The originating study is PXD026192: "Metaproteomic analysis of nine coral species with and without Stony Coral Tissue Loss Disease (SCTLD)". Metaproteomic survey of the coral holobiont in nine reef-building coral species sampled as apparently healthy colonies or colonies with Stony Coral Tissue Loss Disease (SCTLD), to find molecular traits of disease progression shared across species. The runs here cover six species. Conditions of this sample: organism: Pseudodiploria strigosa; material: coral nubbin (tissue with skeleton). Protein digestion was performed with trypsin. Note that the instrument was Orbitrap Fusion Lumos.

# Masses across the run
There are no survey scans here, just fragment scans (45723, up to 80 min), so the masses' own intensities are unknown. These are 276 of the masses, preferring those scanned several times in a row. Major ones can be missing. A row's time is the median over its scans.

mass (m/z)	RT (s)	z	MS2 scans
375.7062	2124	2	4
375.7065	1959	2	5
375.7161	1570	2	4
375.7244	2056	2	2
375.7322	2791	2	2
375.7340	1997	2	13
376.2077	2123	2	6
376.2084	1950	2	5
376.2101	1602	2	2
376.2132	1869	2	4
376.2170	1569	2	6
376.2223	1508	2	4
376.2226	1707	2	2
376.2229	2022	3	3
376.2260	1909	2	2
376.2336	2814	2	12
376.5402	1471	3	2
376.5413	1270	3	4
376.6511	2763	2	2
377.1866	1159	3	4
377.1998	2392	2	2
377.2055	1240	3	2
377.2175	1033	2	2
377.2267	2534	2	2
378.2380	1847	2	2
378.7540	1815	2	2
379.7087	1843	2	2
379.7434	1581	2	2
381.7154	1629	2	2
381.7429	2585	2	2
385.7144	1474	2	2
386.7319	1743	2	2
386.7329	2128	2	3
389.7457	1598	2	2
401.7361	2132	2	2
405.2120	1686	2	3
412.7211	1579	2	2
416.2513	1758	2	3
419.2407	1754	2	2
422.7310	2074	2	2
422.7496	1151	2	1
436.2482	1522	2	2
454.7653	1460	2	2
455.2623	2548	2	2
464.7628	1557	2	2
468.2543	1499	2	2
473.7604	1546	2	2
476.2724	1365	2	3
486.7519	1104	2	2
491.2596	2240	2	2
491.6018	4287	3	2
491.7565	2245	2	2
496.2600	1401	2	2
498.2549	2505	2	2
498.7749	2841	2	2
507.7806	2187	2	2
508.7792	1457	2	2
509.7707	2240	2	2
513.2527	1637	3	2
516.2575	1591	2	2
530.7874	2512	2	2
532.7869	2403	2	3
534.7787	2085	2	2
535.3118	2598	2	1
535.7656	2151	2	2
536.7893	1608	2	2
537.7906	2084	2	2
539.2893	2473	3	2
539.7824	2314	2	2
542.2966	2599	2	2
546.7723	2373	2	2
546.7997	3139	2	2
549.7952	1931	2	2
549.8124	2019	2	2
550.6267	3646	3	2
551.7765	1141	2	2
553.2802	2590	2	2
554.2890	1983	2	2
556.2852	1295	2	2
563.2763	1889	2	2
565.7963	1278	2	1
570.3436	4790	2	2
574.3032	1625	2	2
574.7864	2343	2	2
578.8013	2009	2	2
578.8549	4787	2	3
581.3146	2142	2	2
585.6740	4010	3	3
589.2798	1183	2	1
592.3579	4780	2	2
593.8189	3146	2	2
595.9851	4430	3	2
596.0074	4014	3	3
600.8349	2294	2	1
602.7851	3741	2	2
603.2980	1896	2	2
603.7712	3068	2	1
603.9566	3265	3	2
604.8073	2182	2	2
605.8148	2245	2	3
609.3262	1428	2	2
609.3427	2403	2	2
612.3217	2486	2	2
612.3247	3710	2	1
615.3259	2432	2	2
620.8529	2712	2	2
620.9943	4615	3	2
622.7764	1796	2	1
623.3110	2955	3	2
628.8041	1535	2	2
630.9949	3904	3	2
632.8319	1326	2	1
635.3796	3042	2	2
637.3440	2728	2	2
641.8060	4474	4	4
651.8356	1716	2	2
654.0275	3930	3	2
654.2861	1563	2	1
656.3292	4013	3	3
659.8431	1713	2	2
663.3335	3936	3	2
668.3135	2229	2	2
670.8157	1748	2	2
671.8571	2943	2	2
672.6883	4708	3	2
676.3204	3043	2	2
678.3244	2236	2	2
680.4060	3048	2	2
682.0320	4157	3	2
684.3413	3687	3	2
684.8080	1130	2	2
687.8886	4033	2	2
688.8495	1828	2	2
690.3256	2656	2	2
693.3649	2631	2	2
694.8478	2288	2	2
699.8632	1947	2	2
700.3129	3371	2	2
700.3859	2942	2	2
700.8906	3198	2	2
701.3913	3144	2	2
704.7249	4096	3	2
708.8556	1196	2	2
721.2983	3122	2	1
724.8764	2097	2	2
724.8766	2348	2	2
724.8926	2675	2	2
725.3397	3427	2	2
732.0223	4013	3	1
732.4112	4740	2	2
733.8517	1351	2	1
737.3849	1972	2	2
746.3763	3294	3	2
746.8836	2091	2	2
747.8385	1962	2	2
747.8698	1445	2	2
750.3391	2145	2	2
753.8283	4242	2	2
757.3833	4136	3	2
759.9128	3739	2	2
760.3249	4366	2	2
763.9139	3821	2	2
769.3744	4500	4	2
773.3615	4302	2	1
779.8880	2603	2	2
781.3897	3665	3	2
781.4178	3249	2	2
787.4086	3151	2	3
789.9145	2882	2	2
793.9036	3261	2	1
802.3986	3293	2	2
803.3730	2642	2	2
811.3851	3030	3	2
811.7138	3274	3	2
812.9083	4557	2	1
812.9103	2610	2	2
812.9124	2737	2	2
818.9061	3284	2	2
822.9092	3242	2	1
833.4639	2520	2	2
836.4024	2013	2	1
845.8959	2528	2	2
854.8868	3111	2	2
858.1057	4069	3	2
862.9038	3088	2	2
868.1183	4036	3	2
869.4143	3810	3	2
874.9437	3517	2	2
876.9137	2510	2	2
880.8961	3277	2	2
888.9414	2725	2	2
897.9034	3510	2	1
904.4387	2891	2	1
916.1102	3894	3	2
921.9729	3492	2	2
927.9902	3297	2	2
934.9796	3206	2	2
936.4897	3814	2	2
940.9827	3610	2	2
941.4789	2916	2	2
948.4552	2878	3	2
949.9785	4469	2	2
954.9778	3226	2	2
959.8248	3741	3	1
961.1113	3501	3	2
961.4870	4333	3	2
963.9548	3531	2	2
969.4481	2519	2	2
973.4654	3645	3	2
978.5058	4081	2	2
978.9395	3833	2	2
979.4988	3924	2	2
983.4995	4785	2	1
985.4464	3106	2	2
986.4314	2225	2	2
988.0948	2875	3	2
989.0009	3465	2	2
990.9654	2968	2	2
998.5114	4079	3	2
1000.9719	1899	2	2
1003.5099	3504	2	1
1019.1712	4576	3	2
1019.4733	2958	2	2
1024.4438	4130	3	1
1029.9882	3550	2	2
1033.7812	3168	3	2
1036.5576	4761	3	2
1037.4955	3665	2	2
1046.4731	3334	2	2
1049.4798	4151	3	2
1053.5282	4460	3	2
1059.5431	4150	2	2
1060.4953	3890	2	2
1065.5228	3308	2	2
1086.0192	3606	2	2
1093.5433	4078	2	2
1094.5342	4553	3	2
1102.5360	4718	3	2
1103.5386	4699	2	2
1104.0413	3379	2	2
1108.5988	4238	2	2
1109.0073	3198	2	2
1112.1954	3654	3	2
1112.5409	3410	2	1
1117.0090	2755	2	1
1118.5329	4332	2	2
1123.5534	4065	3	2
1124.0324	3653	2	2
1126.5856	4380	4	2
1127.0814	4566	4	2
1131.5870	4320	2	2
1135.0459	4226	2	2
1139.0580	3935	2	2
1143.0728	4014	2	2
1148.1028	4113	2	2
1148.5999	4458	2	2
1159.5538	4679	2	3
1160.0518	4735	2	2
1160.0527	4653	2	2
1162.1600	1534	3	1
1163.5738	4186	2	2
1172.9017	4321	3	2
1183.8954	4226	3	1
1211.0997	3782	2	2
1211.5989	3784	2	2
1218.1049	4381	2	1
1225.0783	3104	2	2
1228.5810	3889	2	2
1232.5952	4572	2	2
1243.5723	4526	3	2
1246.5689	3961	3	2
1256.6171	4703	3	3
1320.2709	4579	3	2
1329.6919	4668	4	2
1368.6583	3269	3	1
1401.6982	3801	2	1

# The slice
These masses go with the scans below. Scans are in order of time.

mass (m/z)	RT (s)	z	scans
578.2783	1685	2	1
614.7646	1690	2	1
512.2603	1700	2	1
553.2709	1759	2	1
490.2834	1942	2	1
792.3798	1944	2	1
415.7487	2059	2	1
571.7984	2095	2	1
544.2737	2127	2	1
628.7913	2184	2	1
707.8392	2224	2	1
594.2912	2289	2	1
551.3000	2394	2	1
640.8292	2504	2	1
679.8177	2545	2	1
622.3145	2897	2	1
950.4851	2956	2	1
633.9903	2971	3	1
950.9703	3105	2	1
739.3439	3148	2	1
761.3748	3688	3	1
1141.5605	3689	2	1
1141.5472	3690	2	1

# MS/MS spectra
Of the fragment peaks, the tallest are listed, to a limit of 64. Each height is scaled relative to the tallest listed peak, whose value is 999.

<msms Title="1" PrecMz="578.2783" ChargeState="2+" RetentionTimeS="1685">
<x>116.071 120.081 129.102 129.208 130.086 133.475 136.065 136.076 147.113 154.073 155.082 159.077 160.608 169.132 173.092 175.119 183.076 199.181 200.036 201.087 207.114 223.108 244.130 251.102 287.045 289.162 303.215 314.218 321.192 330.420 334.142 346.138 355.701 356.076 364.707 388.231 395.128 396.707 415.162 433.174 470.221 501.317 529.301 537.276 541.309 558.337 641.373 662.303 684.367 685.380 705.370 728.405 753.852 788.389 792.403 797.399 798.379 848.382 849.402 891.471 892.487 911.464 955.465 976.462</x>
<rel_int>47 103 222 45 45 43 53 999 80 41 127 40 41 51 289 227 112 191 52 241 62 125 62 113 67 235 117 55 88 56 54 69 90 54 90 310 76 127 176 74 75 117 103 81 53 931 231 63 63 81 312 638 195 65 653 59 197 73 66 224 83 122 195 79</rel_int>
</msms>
Top hit: EAYSM[+15.9949]GLVNR
Probability correct: 99%
Ions assigned:
* 136.076 = Imm-Y
* 173.092 = a2
* 175.119 = y1
* 183.076 = b2-H2O
* 201.087 = b2
* 223.108 = internal YS-CO
* 251.102 = internal YS
* 289.162 = y2
* 346.138 = b3-H2O
* 364.707 = y7-CH4SO^2
* 388.231 = y3
* 396.707 = y7^2
* 433.174 = b4-H2O
* 501.317 = y4
* 541.309 = y5-NH3
* 558.337 = y5
* 641.373 = y6-CH4SO
* 705.370 = y6
* 728.405 = y7-CH4SO
* 792.403 = y7
* 891.471 = y8-CH4SO
* 955.465 = y8

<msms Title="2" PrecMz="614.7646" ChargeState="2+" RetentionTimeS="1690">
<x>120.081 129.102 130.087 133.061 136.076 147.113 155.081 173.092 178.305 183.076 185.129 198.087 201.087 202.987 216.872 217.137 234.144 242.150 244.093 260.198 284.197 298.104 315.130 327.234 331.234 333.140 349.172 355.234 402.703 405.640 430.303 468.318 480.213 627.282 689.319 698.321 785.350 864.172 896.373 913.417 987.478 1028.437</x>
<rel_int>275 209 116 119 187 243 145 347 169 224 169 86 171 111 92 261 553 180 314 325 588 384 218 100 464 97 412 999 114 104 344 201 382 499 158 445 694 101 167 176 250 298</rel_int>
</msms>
Top hit: EADQSAFMDSK
Probability correct: 99%
Ions assigned:
* 120.081 = Imm-F
* 129.102 = y1-H2O
* 130.087 = y1-NH3
* 147.113 = y1
* 173.092 = a2
* 183.076 = b2-H2O
* 201.087 = b2
* 234.144 = y2
* 244.093 = internal DQ
* 298.104 = b3-H2O
* 315.130 = internal ADQ
* 349.172 = y3
* 480.213 = y4
* 627.282 = y5
* 698.321 = y6
* 785.350 = y7
* 913.417 = y8
* 1028.437 = y9

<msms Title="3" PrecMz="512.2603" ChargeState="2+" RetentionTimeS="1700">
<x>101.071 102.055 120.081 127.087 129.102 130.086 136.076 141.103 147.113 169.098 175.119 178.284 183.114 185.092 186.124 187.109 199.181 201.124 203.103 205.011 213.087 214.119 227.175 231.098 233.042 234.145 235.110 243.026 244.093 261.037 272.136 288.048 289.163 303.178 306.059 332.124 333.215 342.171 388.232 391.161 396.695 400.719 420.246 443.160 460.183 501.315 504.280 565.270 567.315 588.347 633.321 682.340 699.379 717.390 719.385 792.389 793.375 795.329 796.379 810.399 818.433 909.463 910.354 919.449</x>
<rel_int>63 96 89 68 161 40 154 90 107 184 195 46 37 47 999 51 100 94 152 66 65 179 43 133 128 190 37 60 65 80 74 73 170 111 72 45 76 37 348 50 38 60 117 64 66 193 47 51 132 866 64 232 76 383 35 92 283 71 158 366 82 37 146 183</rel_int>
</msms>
Top hit: NVQDFSVSK
Probability correct: 99%
Ions assigned:
* 101.071 = Imm-Q
* 120.081 = Imm-F
* 129.102 = y1-H2O
* 130.086 = y1-NH3
* 147.113 = y1
* 186.124 = a2
* 214.119 = b2
* 234.145 = y2
* 333.215 = y3
* 391.161 = internal QDF
* 396.695 = y7-H2O^2
* 420.246 = y4
* 567.315 = y5
* 682.340 = y6
* 792.389 = y7-H2O
* 793.375 = y7-NH3
* 810.399 = y7
* 909.463 = y8

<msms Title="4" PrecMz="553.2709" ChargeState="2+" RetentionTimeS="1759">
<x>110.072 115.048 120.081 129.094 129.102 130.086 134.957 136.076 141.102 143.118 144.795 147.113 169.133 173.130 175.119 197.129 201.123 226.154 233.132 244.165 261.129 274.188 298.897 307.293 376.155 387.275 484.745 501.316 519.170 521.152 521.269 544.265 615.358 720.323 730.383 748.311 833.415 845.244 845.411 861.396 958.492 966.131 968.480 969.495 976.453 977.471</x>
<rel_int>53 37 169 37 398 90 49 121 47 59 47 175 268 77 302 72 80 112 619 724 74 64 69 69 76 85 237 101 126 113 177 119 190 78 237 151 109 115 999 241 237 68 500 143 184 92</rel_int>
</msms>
Top hit: M[+15.9949]LDDNNLVR
Probability correct: 99%
Ions assigned:
* 175.119 = y1
* 197.129 = b2-CH4SO
* 233.132 = a2
* 261.129 = b2
* 274.188 = y2
* 376.155 = b3
* 387.275 = y3
* 501.316 = y4
* 521.269 = parent-CH4SO^2
* 544.265 = parent-H2O^2
* 615.358 = y5
* 730.383 = y6
* 845.411 = y7
* 958.492 = y8

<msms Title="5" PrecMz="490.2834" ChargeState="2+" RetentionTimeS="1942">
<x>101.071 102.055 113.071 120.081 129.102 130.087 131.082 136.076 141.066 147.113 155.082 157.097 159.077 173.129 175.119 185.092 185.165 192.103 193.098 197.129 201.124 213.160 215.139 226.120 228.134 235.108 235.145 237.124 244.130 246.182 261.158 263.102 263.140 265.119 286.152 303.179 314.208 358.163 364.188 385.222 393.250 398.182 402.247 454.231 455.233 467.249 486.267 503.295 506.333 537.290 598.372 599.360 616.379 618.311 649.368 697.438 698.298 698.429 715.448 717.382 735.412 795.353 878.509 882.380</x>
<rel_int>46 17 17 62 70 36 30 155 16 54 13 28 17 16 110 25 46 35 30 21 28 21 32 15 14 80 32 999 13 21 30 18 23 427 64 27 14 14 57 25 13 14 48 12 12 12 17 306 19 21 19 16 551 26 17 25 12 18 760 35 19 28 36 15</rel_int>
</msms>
Top hit: TYVLTVQR
Probability correct: 99%
Ions assigned:
* 101.071 = Imm-Q
* 136.076 = Imm-Y
* 173.129 = internal TV-CO
* 175.119 = y1
* 185.165 = internal VL-CO
* 197.129 = internal LT-H2O
* 201.124 = internal TV
* 213.160 = internal VL
* 215.139 = internal LT
* 228.134 = internal VQ
* 235.145 = internal YV-CO
* 237.124 = a2
* 263.140 = internal YV
* 265.119 = b2
* 286.152 = y2-NH3
* 303.179 = y2
* 314.208 = internal VLT
* 364.188 = b3
* 385.222 = y3-NH3
* 402.247 = y3
* 486.267 = y4-NH3
* 503.295 = y4
* 598.372 = y5-H2O
* 616.379 = y5
* 697.438 = y6-H2O
* 715.448 = y6
* 878.509 = y7

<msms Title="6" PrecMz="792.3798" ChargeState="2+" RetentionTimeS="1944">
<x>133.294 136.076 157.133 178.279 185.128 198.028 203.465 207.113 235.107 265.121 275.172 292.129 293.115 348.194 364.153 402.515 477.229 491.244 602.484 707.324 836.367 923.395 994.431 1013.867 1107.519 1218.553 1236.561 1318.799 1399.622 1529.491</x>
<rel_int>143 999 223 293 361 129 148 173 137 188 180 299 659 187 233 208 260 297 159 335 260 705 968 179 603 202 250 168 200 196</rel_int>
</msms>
Top hit: IAYEIASESESEQK
Probability correct: 99%
Ions assigned:
* 136.076 = Imm-Y
* 157.133 = a2
* 185.128 = b2
* 207.113 = internal AY-CO
* 235.107 = internal AY
* 265.121 = internal YE-CO
* 275.172 = y2
* 293.115 = internal YE
* 348.194 = b3
* 364.153 = internal AYE
* 477.229 = b4
* 491.244 = y4
* 707.324 = y6
* 836.367 = y7
* 923.395 = y8
* 994.431 = y9
* 1107.519 = y10
* 1218.553 = y11-H2O
* 1236.561 = y11
* 1399.622 = y12

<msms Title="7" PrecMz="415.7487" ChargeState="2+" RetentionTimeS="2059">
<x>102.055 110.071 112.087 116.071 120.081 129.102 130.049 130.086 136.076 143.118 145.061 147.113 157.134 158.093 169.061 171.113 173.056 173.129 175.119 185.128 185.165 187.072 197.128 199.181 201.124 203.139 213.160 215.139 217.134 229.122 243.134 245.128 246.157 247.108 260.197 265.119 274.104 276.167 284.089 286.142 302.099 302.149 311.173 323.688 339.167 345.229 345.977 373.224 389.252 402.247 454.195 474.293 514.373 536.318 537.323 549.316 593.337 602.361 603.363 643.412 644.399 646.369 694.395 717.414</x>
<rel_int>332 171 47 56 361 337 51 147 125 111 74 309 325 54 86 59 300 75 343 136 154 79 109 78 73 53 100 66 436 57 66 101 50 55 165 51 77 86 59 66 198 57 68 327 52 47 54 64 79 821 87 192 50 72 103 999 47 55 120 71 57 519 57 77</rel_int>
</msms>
Top hit: LAPFGVAR
Probability correct: 98%
Ions assigned:
* 112.087 = Imm-R-NH3
* 120.081 = Imm-F
* 143.118 = internal VA-CO
* 157.134 = a2
* 158.093 = y1-NH3
* 171.113 = internal VA
* 175.119 = y1
* 185.128 = b2
* 217.134 = internal PF-CO
* 245.128 = internal PF
* 246.157 = y2
* 302.149 = internal PFG
* 323.688 = y6^2
* 345.229 = y3
* 402.247 = y4
* 549.316 = y5
* 646.369 = y6
* 717.414 = y7

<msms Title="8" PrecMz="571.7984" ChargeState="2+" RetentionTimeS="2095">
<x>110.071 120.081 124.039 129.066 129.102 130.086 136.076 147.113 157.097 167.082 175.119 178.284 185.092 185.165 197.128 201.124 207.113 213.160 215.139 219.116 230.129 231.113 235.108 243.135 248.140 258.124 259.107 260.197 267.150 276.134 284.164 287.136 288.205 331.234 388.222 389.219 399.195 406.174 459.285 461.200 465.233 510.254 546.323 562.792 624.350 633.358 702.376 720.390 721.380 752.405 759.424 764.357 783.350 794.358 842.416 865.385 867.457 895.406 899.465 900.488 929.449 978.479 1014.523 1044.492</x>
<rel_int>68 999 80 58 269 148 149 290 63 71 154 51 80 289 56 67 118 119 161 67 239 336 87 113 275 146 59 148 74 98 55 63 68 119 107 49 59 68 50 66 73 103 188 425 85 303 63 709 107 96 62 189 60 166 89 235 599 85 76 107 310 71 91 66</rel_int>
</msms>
Top hit: QFFSSSQALK
Probability correct: 99%
Ions assigned:
* 120.081 = Imm-F
* 129.102 = y1-H2O
* 130.086 = y1-NH3
* 147.113 = y1
* 207.113 = internal FS-CO
* 235.108 = internal FS
* 248.140 = a2
* 258.124 = b2-H2O
* 259.107 = b2-NH3
* 260.197 = y2
* 276.134 = b2
* 287.136 = internal SQA
* 331.234 = y3
* 406.174 = b3-NH3
* 546.323 = y5
* 562.792 = parent-H2O^2
* 633.358 = y6
* 702.376 = y7-H2O
* 720.390 = y7
* 865.385 = b8-H2O
* 867.457 = y8
* 978.479 = b9-H2O
* 1014.523 = y9

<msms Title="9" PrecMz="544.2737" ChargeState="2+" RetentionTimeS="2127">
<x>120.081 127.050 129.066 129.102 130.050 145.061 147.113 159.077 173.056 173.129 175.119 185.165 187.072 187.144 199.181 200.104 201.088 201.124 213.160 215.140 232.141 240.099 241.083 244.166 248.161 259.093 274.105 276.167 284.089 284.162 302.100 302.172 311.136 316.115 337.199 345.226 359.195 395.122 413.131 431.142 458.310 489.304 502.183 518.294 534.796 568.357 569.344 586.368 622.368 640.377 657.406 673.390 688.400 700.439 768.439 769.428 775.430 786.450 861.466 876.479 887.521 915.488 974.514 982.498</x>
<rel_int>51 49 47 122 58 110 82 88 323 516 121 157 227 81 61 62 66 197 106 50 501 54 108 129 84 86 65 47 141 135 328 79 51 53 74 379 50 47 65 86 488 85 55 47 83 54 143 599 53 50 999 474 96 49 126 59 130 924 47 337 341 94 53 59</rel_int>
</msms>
Top hit: DGEEAQLLGR
Probability correct: 99%
Ions assigned:
* 145.061 = a2
* 159.077 = internal GE-CO
* 173.056 = b2
* 175.119 = y1
* 187.072 = internal GE
* 200.104 = internal AQ
* 201.088 = internal EA
* 232.141 = y2
* 241.083 = internal EE-H2O
* 259.093 = internal EE
* 274.105 = a3
* 284.089 = b3-H2O
* 302.100 = b3
* 316.115 = internal GEE
* 345.226 = y3
* 413.131 = b4-H2O
* 431.142 = b4
* 458.310 = y4
* 502.183 = b5
* 569.344 = y5-NH3
* 586.368 = y5
* 640.377 = y6-NH3
* 657.406 = y6
* 768.439 = y7-H2O
* 769.428 = y7-NH3
* 786.450 = y7
* 915.488 = y8

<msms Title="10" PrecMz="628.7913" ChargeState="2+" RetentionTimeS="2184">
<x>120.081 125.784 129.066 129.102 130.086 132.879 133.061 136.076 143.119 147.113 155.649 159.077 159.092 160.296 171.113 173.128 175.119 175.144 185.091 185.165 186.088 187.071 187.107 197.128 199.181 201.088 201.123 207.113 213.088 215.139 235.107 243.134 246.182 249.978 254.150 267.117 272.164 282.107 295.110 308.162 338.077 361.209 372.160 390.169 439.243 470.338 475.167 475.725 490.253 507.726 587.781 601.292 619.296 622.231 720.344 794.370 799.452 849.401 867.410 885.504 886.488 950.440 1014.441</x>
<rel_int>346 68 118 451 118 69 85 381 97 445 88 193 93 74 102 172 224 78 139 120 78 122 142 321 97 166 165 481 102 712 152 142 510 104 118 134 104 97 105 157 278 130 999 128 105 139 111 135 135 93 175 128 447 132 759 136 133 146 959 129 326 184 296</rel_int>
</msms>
Top hit: EIM[+15.9949]FTEEDVK
Probability correct: 99%
Ions assigned:
* 120.081 = Imm-F
* 129.102 = y1-H2O
* 130.086 = y1-NH3
* 147.113 = y1
* 215.139 = a2
* 243.134 = b2
* 246.182 = y2
* 267.117 = internal M[+15.9949]F-CO
* 295.110 = internal M[+15.9949]F
* 361.209 = y3
* 372.160 = b3-H2O
* 390.169 = b3
* 475.167 = internal TEED
* 475.725 = y8-CH4SO^2
* 490.253 = y4
* 507.726 = y8^2
* 619.296 = y5
* 720.344 = y6
* 849.401 = y7-H2O
* 867.410 = y7
* 1014.441 = y8

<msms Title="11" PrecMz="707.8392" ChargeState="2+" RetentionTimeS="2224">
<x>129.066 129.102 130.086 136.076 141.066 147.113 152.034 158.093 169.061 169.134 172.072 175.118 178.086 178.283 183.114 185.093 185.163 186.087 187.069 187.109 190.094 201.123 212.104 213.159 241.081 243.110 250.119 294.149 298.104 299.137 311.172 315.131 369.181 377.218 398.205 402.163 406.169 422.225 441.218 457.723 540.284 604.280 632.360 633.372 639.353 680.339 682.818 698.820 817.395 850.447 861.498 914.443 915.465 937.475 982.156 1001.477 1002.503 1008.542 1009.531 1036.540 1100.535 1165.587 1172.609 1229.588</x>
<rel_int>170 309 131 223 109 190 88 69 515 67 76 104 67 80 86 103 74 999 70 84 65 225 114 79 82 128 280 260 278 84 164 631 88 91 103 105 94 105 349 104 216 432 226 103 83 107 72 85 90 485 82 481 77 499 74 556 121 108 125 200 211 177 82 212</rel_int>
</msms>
Top hit: GQEVSPNVYFM[+15.9949]K
Probability correct: 99%
Ions assigned:
* 129.102 = y1-H2O
* 130.086 = y1-NH3
* 136.076 = Imm-Y
* 147.113 = y1
* 158.093 = a2
* 169.061 = b2-NH3
* 185.093 = internal SP
* 186.087 = b2
* 187.109 = internal VS
* 212.104 = internal PN
* 294.149 = y2
* 298.104 = b3-NH3
* 299.137 = internal SPN
* 311.172 = internal PNV
* 315.131 = b3
* 377.218 = y3-CH4SO
* 398.205 = internal VSPN
* 441.218 = y3
* 457.723 = y7^2
* 540.284 = y4-CH4SO
* 604.280 = y4
* 639.353 = y5-CH4SO
* 817.395 = y6
* 850.447 = y7-CH4SO
* 914.443 = y7
* 937.475 = y8-CH4SO
* 1001.477 = y8
* 1036.540 = y9-CH4SO
* 1100.535 = y9
* 1165.587 = y10-CH4SO
* 1229.588 = y10

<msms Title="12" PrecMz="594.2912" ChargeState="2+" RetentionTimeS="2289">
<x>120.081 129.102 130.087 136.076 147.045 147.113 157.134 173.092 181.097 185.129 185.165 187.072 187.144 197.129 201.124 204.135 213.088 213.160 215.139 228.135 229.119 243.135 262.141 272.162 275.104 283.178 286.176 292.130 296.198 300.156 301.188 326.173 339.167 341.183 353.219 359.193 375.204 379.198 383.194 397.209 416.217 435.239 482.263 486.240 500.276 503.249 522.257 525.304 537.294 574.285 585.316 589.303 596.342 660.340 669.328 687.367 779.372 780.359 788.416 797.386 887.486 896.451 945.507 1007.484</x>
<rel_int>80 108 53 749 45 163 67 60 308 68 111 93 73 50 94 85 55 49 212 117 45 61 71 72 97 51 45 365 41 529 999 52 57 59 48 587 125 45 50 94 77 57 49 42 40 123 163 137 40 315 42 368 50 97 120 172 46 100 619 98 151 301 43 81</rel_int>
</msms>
Top hit: YQVQFYPDK
Probability correct: 99%
Ions assigned:
* 120.081 = Imm-F
* 129.102 = y1-H2O
* 130.087 = y1-NH3
* 136.076 = Imm-Y
* 147.113 = y1
* 262.141 = y2
* 275.104 = b2-NH3
* 292.130 = b2
* 341.183 = y3-H2O
* 359.193 = y3
* 375.204 = internal VQF
* 522.257 = y4
* 669.328 = y5
* 779.372 = y6-H2O
* 780.359 = y6-NH3
* 797.386 = y6
* 896.451 = y7
* 1007.484 = y8-NH3

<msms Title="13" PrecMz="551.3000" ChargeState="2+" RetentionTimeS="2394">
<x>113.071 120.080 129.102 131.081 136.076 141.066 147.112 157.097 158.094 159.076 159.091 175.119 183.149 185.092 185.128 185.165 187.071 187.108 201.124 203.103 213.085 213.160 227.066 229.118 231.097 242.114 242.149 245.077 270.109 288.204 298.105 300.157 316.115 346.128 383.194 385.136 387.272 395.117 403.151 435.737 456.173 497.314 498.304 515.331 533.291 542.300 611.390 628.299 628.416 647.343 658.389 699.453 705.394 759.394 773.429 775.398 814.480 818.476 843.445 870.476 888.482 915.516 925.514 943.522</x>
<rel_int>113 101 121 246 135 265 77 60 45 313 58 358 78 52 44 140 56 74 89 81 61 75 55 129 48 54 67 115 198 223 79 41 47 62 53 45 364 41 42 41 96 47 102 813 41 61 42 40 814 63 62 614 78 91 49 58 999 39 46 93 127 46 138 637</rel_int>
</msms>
Top hit: GTEDALQVLR
Probability correct: 99%
Ions assigned:
* 131.081 = a2
* 141.066 = b2-H2O
* 158.094 = y1-NH3
* 159.076 = b2
* 175.119 = y1
* 185.128 = internal AL
* 185.165 = internal VL-CO
* 187.071 = internal DA
* 203.103 = internal TE-CO
* 213.085 = internal TE-H2O
* 213.160 = internal VL
* 227.066 = internal ED-H2O
* 231.097 = internal TE
* 242.149 = internal LQ
* 245.077 = internal ED
* 270.109 = b3-H2O
* 288.204 = y2
* 298.105 = internal EDA-H2O
* 300.157 = internal DAL
* 316.115 = internal EDA
* 346.128 = internal TED
* 385.136 = b4-H2O
* 387.272 = y3
* 403.151 = b4
* 456.173 = b5-H2O
* 498.304 = y4-NH3
* 515.331 = y4
* 542.300 = parent-H2O^2
* 611.390 = y5-NH3
* 628.416 = y5
* 699.453 = y6
* 814.480 = y7
* 925.514 = y8-H2O
* 943.522 = y8

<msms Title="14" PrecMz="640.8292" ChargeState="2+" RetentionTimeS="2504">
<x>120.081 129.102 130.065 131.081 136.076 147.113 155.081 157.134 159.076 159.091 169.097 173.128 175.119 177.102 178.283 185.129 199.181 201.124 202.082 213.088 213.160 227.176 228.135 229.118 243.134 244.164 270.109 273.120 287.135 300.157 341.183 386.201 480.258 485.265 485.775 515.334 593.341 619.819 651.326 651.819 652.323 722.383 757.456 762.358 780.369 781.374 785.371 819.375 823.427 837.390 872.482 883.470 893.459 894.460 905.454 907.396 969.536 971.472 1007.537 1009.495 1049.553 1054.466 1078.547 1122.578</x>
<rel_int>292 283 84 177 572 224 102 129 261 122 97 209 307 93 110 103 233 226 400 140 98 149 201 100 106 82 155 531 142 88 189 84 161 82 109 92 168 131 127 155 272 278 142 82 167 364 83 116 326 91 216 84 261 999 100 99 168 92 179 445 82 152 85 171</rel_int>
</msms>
Top hit: SALDATELAYAR
Probability correct: 99%
Ions assigned:
* 131.081 = a2
* 136.076 = Imm-Y
* 159.076 = b2
* 175.119 = y1
* 244.164 = a3
* 300.157 = internal ALD
* 480.258 = y4
* 593.341 = y5
* 722.383 = y6
* 823.427 = y7
* 894.460 = y8
* 1009.495 = y9
* 1122.578 = y10

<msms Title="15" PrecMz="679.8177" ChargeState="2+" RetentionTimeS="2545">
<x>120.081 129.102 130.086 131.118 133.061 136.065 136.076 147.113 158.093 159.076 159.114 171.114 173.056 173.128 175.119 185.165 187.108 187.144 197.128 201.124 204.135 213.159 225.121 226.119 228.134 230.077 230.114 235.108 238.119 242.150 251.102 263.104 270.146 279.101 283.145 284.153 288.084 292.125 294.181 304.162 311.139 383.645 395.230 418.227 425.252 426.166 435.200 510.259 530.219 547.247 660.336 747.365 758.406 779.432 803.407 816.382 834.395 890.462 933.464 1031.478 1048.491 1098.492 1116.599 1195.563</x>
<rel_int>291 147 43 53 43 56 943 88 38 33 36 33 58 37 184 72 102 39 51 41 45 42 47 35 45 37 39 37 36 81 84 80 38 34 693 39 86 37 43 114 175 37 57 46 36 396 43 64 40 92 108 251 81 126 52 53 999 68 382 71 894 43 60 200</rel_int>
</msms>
Top hit: YFDVSSLNEER
Probability correct: 99%
Ions assigned:
* 120.081 = Imm-F
* 136.076 = Imm-Y
* 158.093 = y1-NH3
* 159.114 = internal VS-CO
* 173.128 = internal SL-CO
* 175.119 = y1
* 187.108 = internal VS
* 201.124 = internal SL
* 228.134 = internal LN
* 235.108 = internal FD-CO
* 263.104 = internal FD
* 283.145 = a2
* 304.162 = y2
* 311.139 = b2
* 426.166 = b3
* 530.219 = y4-NH3
* 547.247 = y4
* 660.336 = y5
* 747.365 = y6
* 816.382 = y7-H2O
* 834.395 = y7
* 933.464 = y8
* 1048.491 = y9
* 1195.563 = y10

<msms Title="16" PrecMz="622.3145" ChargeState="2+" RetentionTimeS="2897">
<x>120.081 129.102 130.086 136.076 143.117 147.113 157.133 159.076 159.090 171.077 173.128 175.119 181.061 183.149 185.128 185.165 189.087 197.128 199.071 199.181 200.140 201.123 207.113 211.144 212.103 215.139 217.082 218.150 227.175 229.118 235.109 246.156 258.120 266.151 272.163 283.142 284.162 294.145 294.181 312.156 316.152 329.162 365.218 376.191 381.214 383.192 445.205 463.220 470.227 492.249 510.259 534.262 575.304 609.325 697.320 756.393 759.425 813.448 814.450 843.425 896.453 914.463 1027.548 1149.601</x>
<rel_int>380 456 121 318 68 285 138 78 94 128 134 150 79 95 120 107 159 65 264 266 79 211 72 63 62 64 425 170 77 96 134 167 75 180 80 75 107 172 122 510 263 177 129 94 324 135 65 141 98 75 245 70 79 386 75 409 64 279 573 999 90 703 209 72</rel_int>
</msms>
Top hit: ESLASFVEYAK
Probability correct: 99%
Ions assigned:
* 120.081 = Imm-F
* 129.102 = y1-H2O
* 130.086 = y1-NH3
* 136.076 = Imm-Y
* 147.113 = y1
* 157.133 = internal LA-CO
* 159.076 = internal AS
* 185.128 = internal LA
* 189.087 = a2
* 199.071 = b2-H2O
* 200.140 = y2-H2O
* 201.123 = y2-NH3
* 207.113 = internal SF-CO
* 217.082 = b2
* 218.150 = y2
* 229.118 = internal VE
* 235.109 = internal SF
* 272.163 = internal SLA
* 312.156 = b3-H2O
* 381.214 = y3
* 383.192 = b4-H2O
* 463.220 = internal SFVE
* 470.227 = b5-H2O
* 492.249 = y4-H2O
* 510.259 = y4
* 609.325 = y5
* 756.393 = y6
* 843.425 = y7
* 896.453 = y8-H2O
* 914.463 = y8
* 1027.548 = y9

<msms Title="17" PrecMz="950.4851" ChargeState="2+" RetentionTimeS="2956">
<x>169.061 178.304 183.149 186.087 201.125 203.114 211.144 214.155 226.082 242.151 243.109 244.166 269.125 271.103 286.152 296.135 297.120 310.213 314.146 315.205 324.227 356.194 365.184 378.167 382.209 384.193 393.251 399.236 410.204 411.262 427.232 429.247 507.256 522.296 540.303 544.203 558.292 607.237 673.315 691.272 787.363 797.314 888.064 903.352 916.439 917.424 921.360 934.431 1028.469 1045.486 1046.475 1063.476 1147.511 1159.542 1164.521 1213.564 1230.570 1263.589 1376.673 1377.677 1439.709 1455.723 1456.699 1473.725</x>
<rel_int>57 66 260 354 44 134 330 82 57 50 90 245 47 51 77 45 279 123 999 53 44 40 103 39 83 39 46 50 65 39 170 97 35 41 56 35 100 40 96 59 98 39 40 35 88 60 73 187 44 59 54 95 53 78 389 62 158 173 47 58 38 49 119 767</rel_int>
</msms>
Top hit: ANQLPLVTEFNDENAPK
Probability correct: 90%
Ions assigned:
* 169.061 = b2-NH3
* 183.149 = internal LP-CO
* 186.087 = b2
* 201.125 = internal VT
* 211.144 = internal LP
* 214.155 = internal QL-CO
* 242.151 = internal QL
* 243.109 = internal NQ
* 244.166 = y2
* 286.152 = a3
* 296.135 = b3-H2O
* 297.120 = b3-NH3
* 310.213 = internal PLV
* 314.146 = b3
* 315.205 = y3
* 324.227 = internal LPL
* 356.194 = internal NQL
* 378.167 = internal TEF
* 399.236 = a4
* 410.204 = b4-NH3
* 411.262 = internal PLVT
* 427.232 = b4
* 429.247 = y4
* 507.256 = b5-NH3
* 540.303 = internal PLVTE
* 558.292 = y5
* 673.315 = y6
* 787.363 = y7
* 934.431 = y8
* 1063.476 = y9
* 1164.521 = y10
* 1263.589 = y11
* 1376.673 = y12
* 1377.677 = y12 M+1
* 1455.723 = y13-H2O
* 1456.699 = y13-NH3
* 1473.725 = y13

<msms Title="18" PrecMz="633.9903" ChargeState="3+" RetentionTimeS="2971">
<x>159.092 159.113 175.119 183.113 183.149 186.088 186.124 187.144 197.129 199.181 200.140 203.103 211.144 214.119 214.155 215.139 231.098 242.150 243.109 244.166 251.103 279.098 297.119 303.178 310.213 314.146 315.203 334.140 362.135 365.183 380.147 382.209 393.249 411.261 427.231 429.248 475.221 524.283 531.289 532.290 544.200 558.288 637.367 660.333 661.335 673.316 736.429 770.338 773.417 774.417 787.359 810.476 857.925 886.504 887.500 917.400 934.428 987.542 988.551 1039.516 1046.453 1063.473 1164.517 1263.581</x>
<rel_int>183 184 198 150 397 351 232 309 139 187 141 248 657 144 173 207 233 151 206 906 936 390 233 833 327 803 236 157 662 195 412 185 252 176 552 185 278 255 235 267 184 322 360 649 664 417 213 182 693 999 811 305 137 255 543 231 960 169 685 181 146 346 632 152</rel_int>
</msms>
Same neutral mass as scan 17, in a different charge state and at about the same time. The peaks in common include scan 17's y4, y5, y6, y7, y8, y9, y10 and y11.
Top hit: ANQLPLVTEFNDENAPK
Probability correct: 99%
Ions assigned:
* 186.088 = b2
* 244.166 = y2
* 297.119 = b3-NH3
* 310.213 = internal PLV
* 314.146 = b3
* 315.203 = y3
* 411.261 = internal PLVT
* 427.231 = b4
* 429.248 = y4
* 524.283 = b5
* 558.288 = y5
* 637.367 = b6
* 673.316 = y6
* 736.429 = b7
* 770.338 = y7-NH3
* 787.359 = y7
* 917.400 = y8-NH3
* 934.428 = y8
* 1046.453 = y9-NH3
* 1063.473 = y9
* 1164.517 = y10
* 1263.581 = y11

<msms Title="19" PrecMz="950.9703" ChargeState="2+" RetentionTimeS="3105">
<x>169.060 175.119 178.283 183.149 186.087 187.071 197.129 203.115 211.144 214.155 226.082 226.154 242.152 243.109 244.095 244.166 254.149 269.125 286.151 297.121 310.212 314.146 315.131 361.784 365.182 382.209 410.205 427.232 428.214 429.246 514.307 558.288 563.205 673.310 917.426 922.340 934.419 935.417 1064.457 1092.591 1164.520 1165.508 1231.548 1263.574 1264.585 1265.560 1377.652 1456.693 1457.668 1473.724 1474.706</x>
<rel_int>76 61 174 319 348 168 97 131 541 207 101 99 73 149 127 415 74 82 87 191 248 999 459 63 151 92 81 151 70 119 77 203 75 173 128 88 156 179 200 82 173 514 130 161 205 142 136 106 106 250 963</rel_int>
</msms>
Against scan 17, the neutral mass is about 0.97 Da heavier. The peaks in common include that scan's b2, b3, b4, y2, y4, y5 and y6. Moved by the same mass: that scan's y8 to 935.417, y9 to 1064.457, y10 to 1165.508, y11 to 1264.585, y12 to 1377.652.
Top hit: ANQLPLVTEFN[+0.9840]DENAPK
Probability correct: 95%
Ions assigned:
* 169.060 = b2-NH3
* 183.149 = internal LP-CO
* 186.087 = b2
* 211.144 = internal LP
* 214.155 = internal QL-CO
* 226.082 = internal EN-H2O
* 226.154 = y2-H2O
* 242.152 = internal QL
* 243.109 = internal NQ
* 244.095 = internal EN
* 244.166 = y2
* 286.151 = a3
* 297.121 = b3-NH3
* 310.212 = internal PLV
* 314.146 = b3
* 315.131 = internal ENA
* 410.205 = b4-NH3
* 427.232 = b4
* 429.246 = y4
* 558.288 = y5
* 673.310 = y6
* 935.417 = y8
* 1064.457 = y9
* 1165.508 = y10
* 1264.585 = y11
* 1377.652 = y12
* 1456.693 = y13-H2O
* 1457.668 = y13-NH3
* 1474.706 = y13

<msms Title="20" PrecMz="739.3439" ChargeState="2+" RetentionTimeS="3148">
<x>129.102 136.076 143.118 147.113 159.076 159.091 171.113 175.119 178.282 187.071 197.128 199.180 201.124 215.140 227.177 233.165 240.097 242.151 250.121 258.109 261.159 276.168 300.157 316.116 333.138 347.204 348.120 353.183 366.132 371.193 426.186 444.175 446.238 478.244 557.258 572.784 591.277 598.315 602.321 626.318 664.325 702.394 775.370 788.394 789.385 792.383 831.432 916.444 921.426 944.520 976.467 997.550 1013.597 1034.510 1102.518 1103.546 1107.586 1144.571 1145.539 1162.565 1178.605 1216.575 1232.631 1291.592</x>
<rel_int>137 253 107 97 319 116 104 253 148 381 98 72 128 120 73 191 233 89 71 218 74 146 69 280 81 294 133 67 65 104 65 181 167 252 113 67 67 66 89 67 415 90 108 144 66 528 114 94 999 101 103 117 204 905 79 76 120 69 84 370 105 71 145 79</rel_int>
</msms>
Top hit: DAEQLEQWMATR
Probability correct: 99%
Ions assigned:
* 159.076 = a2
* 159.091 = Imm-W
* 175.119 = y1
* 187.071 = b2
* 240.097 = internal EQ-H2O
* 242.151 = internal QL
* 258.109 = internal EQ
* 276.168 = y2
* 316.116 = b3
* 347.204 = y3
* 353.183 = internal EQL-H2O
* 371.193 = internal EQL
* 444.175 = b4
* 478.244 = y4
* 557.258 = b5
* 572.784 = y9-H2O^2
* 664.325 = y5
* 792.383 = y6
* 921.426 = y7
* 1034.510 = y8
* 1145.539 = y9-NH3
* 1162.565 = y9

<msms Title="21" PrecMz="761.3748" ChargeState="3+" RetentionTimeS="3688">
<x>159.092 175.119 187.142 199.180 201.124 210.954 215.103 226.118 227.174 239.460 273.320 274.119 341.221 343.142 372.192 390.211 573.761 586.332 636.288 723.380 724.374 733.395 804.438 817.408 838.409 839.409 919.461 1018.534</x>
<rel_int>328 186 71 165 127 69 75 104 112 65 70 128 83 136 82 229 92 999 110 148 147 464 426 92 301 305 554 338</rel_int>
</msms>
Top hit: WSSILDDVNTMVDAFPVSQR as its M+2 isotope
Probability correct: 90%
Ions assigned:
* 159.092 = Imm-W
* 175.119 = y1
* 199.180 = internal IL-CO
* 201.124 = internal SI
* 215.103 = internal DV
* 227.174 = internal IL
* 274.119 = b2
* 343.142 = b3-H2O
* 390.211 = y3
* 586.332 = y5
* 733.395 = y6
* 804.438 = y7
* 919.461 = y8
* 1018.534 = y9

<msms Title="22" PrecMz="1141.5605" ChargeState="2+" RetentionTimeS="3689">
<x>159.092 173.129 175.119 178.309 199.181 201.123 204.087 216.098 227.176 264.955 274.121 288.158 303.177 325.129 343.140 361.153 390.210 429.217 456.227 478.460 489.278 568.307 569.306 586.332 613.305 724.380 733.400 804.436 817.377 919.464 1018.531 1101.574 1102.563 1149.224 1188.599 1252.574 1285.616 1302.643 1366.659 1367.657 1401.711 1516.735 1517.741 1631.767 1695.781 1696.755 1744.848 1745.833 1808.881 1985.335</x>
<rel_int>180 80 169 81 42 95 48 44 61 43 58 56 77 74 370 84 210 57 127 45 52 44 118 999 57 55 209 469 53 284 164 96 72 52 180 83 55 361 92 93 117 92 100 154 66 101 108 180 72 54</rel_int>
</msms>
Top hit: WSSILDDVNTMVDAFPVSQR as its M+2 isotope
Probability correct: 98%
Ions assigned:
* 159.092 = Imm-W
* 173.129 = internal SI-CO
* 175.119 = y1
* 199.181 = internal IL-CO
* 201.123 = internal SI
* 216.098 = internal NT
* 227.176 = internal IL
* 274.121 = b2
* 288.158 = internal SSI
* 303.177 = y2
* 343.140 = b3-H2O
* 361.153 = b3
* 390.210 = y3
* 456.227 = b4-H2O
* 489.278 = y4
* 569.306 = b5-H2O
* 586.332 = y5
* 733.400 = y6
* 804.436 = y7
* 817.377 = b7
* 919.464 = y8
* 1018.531 = y9

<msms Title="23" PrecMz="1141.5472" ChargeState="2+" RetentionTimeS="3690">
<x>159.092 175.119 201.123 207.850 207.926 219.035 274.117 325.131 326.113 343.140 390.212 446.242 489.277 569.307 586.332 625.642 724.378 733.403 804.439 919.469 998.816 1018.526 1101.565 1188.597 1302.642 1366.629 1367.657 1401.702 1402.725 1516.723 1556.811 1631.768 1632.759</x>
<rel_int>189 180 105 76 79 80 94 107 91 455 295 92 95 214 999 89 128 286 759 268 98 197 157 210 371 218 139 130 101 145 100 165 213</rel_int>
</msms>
Top hit: WSSILDDVN[+0.9840]TMVDAFPVSQR as its M+1 isotope
Probability correct: 80%
Could also be: WSSILDDVNTMVDAFPVSQR as its M+2 isotope (prob. 5%)
Ions assigned under the best match:
* 159.092 = Imm-W
* 175.119 = y1
* 201.123 = internal SI
* 274.117 = b2
* 343.140 = b3-H2O
* 390.212 = y3
* 489.277 = y4
* 569.307 = b5-H2O
* 586.332 = y5
* 733.403 = y6
* 804.439 = y7
* 919.469 = y8
* 1018.526 = y9

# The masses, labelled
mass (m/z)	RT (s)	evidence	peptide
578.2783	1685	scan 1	EAYSM[+15.9949]GLVNR
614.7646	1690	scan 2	EADQSAFMDSK
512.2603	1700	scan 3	NVQDFSVSK
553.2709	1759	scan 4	M[+15.9949]LDDNNLVR
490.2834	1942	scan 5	TYVLTVQR
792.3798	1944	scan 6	IAYEIASESESEQK
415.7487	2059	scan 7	LAPFGVAR
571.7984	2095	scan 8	QFFSSSQALK
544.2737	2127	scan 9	DGEEAQLLGR
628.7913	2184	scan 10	EIM[+15.9949]FTEEDVK
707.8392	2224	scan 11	GQEVSPNVYFM[+15.9949]K
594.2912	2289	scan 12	YQVQFYPDK
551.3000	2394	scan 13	GTEDALQVLR
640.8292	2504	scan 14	SALDATELAYAR
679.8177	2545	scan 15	YFDVSSLNEER
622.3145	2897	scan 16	ESLASFVEYAK
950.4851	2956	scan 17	ANQLPLVTEFNDENAPK
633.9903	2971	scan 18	ANQLPLVTEFNDENAPK
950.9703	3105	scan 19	ANQLPLVTEFN[+0.9840]DENAPK
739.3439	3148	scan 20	DAEQLEQWMATR
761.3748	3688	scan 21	WSSILDDVNTMVDAFPVSQR as its M+2 isotope
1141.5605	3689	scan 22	WSSILDDVNTMVDAFPVSQR as its M+2 isotope
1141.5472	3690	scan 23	WSSILDDVN[+0.9840]TMVDAFPVSQR as its M+1 isotope (uncertain)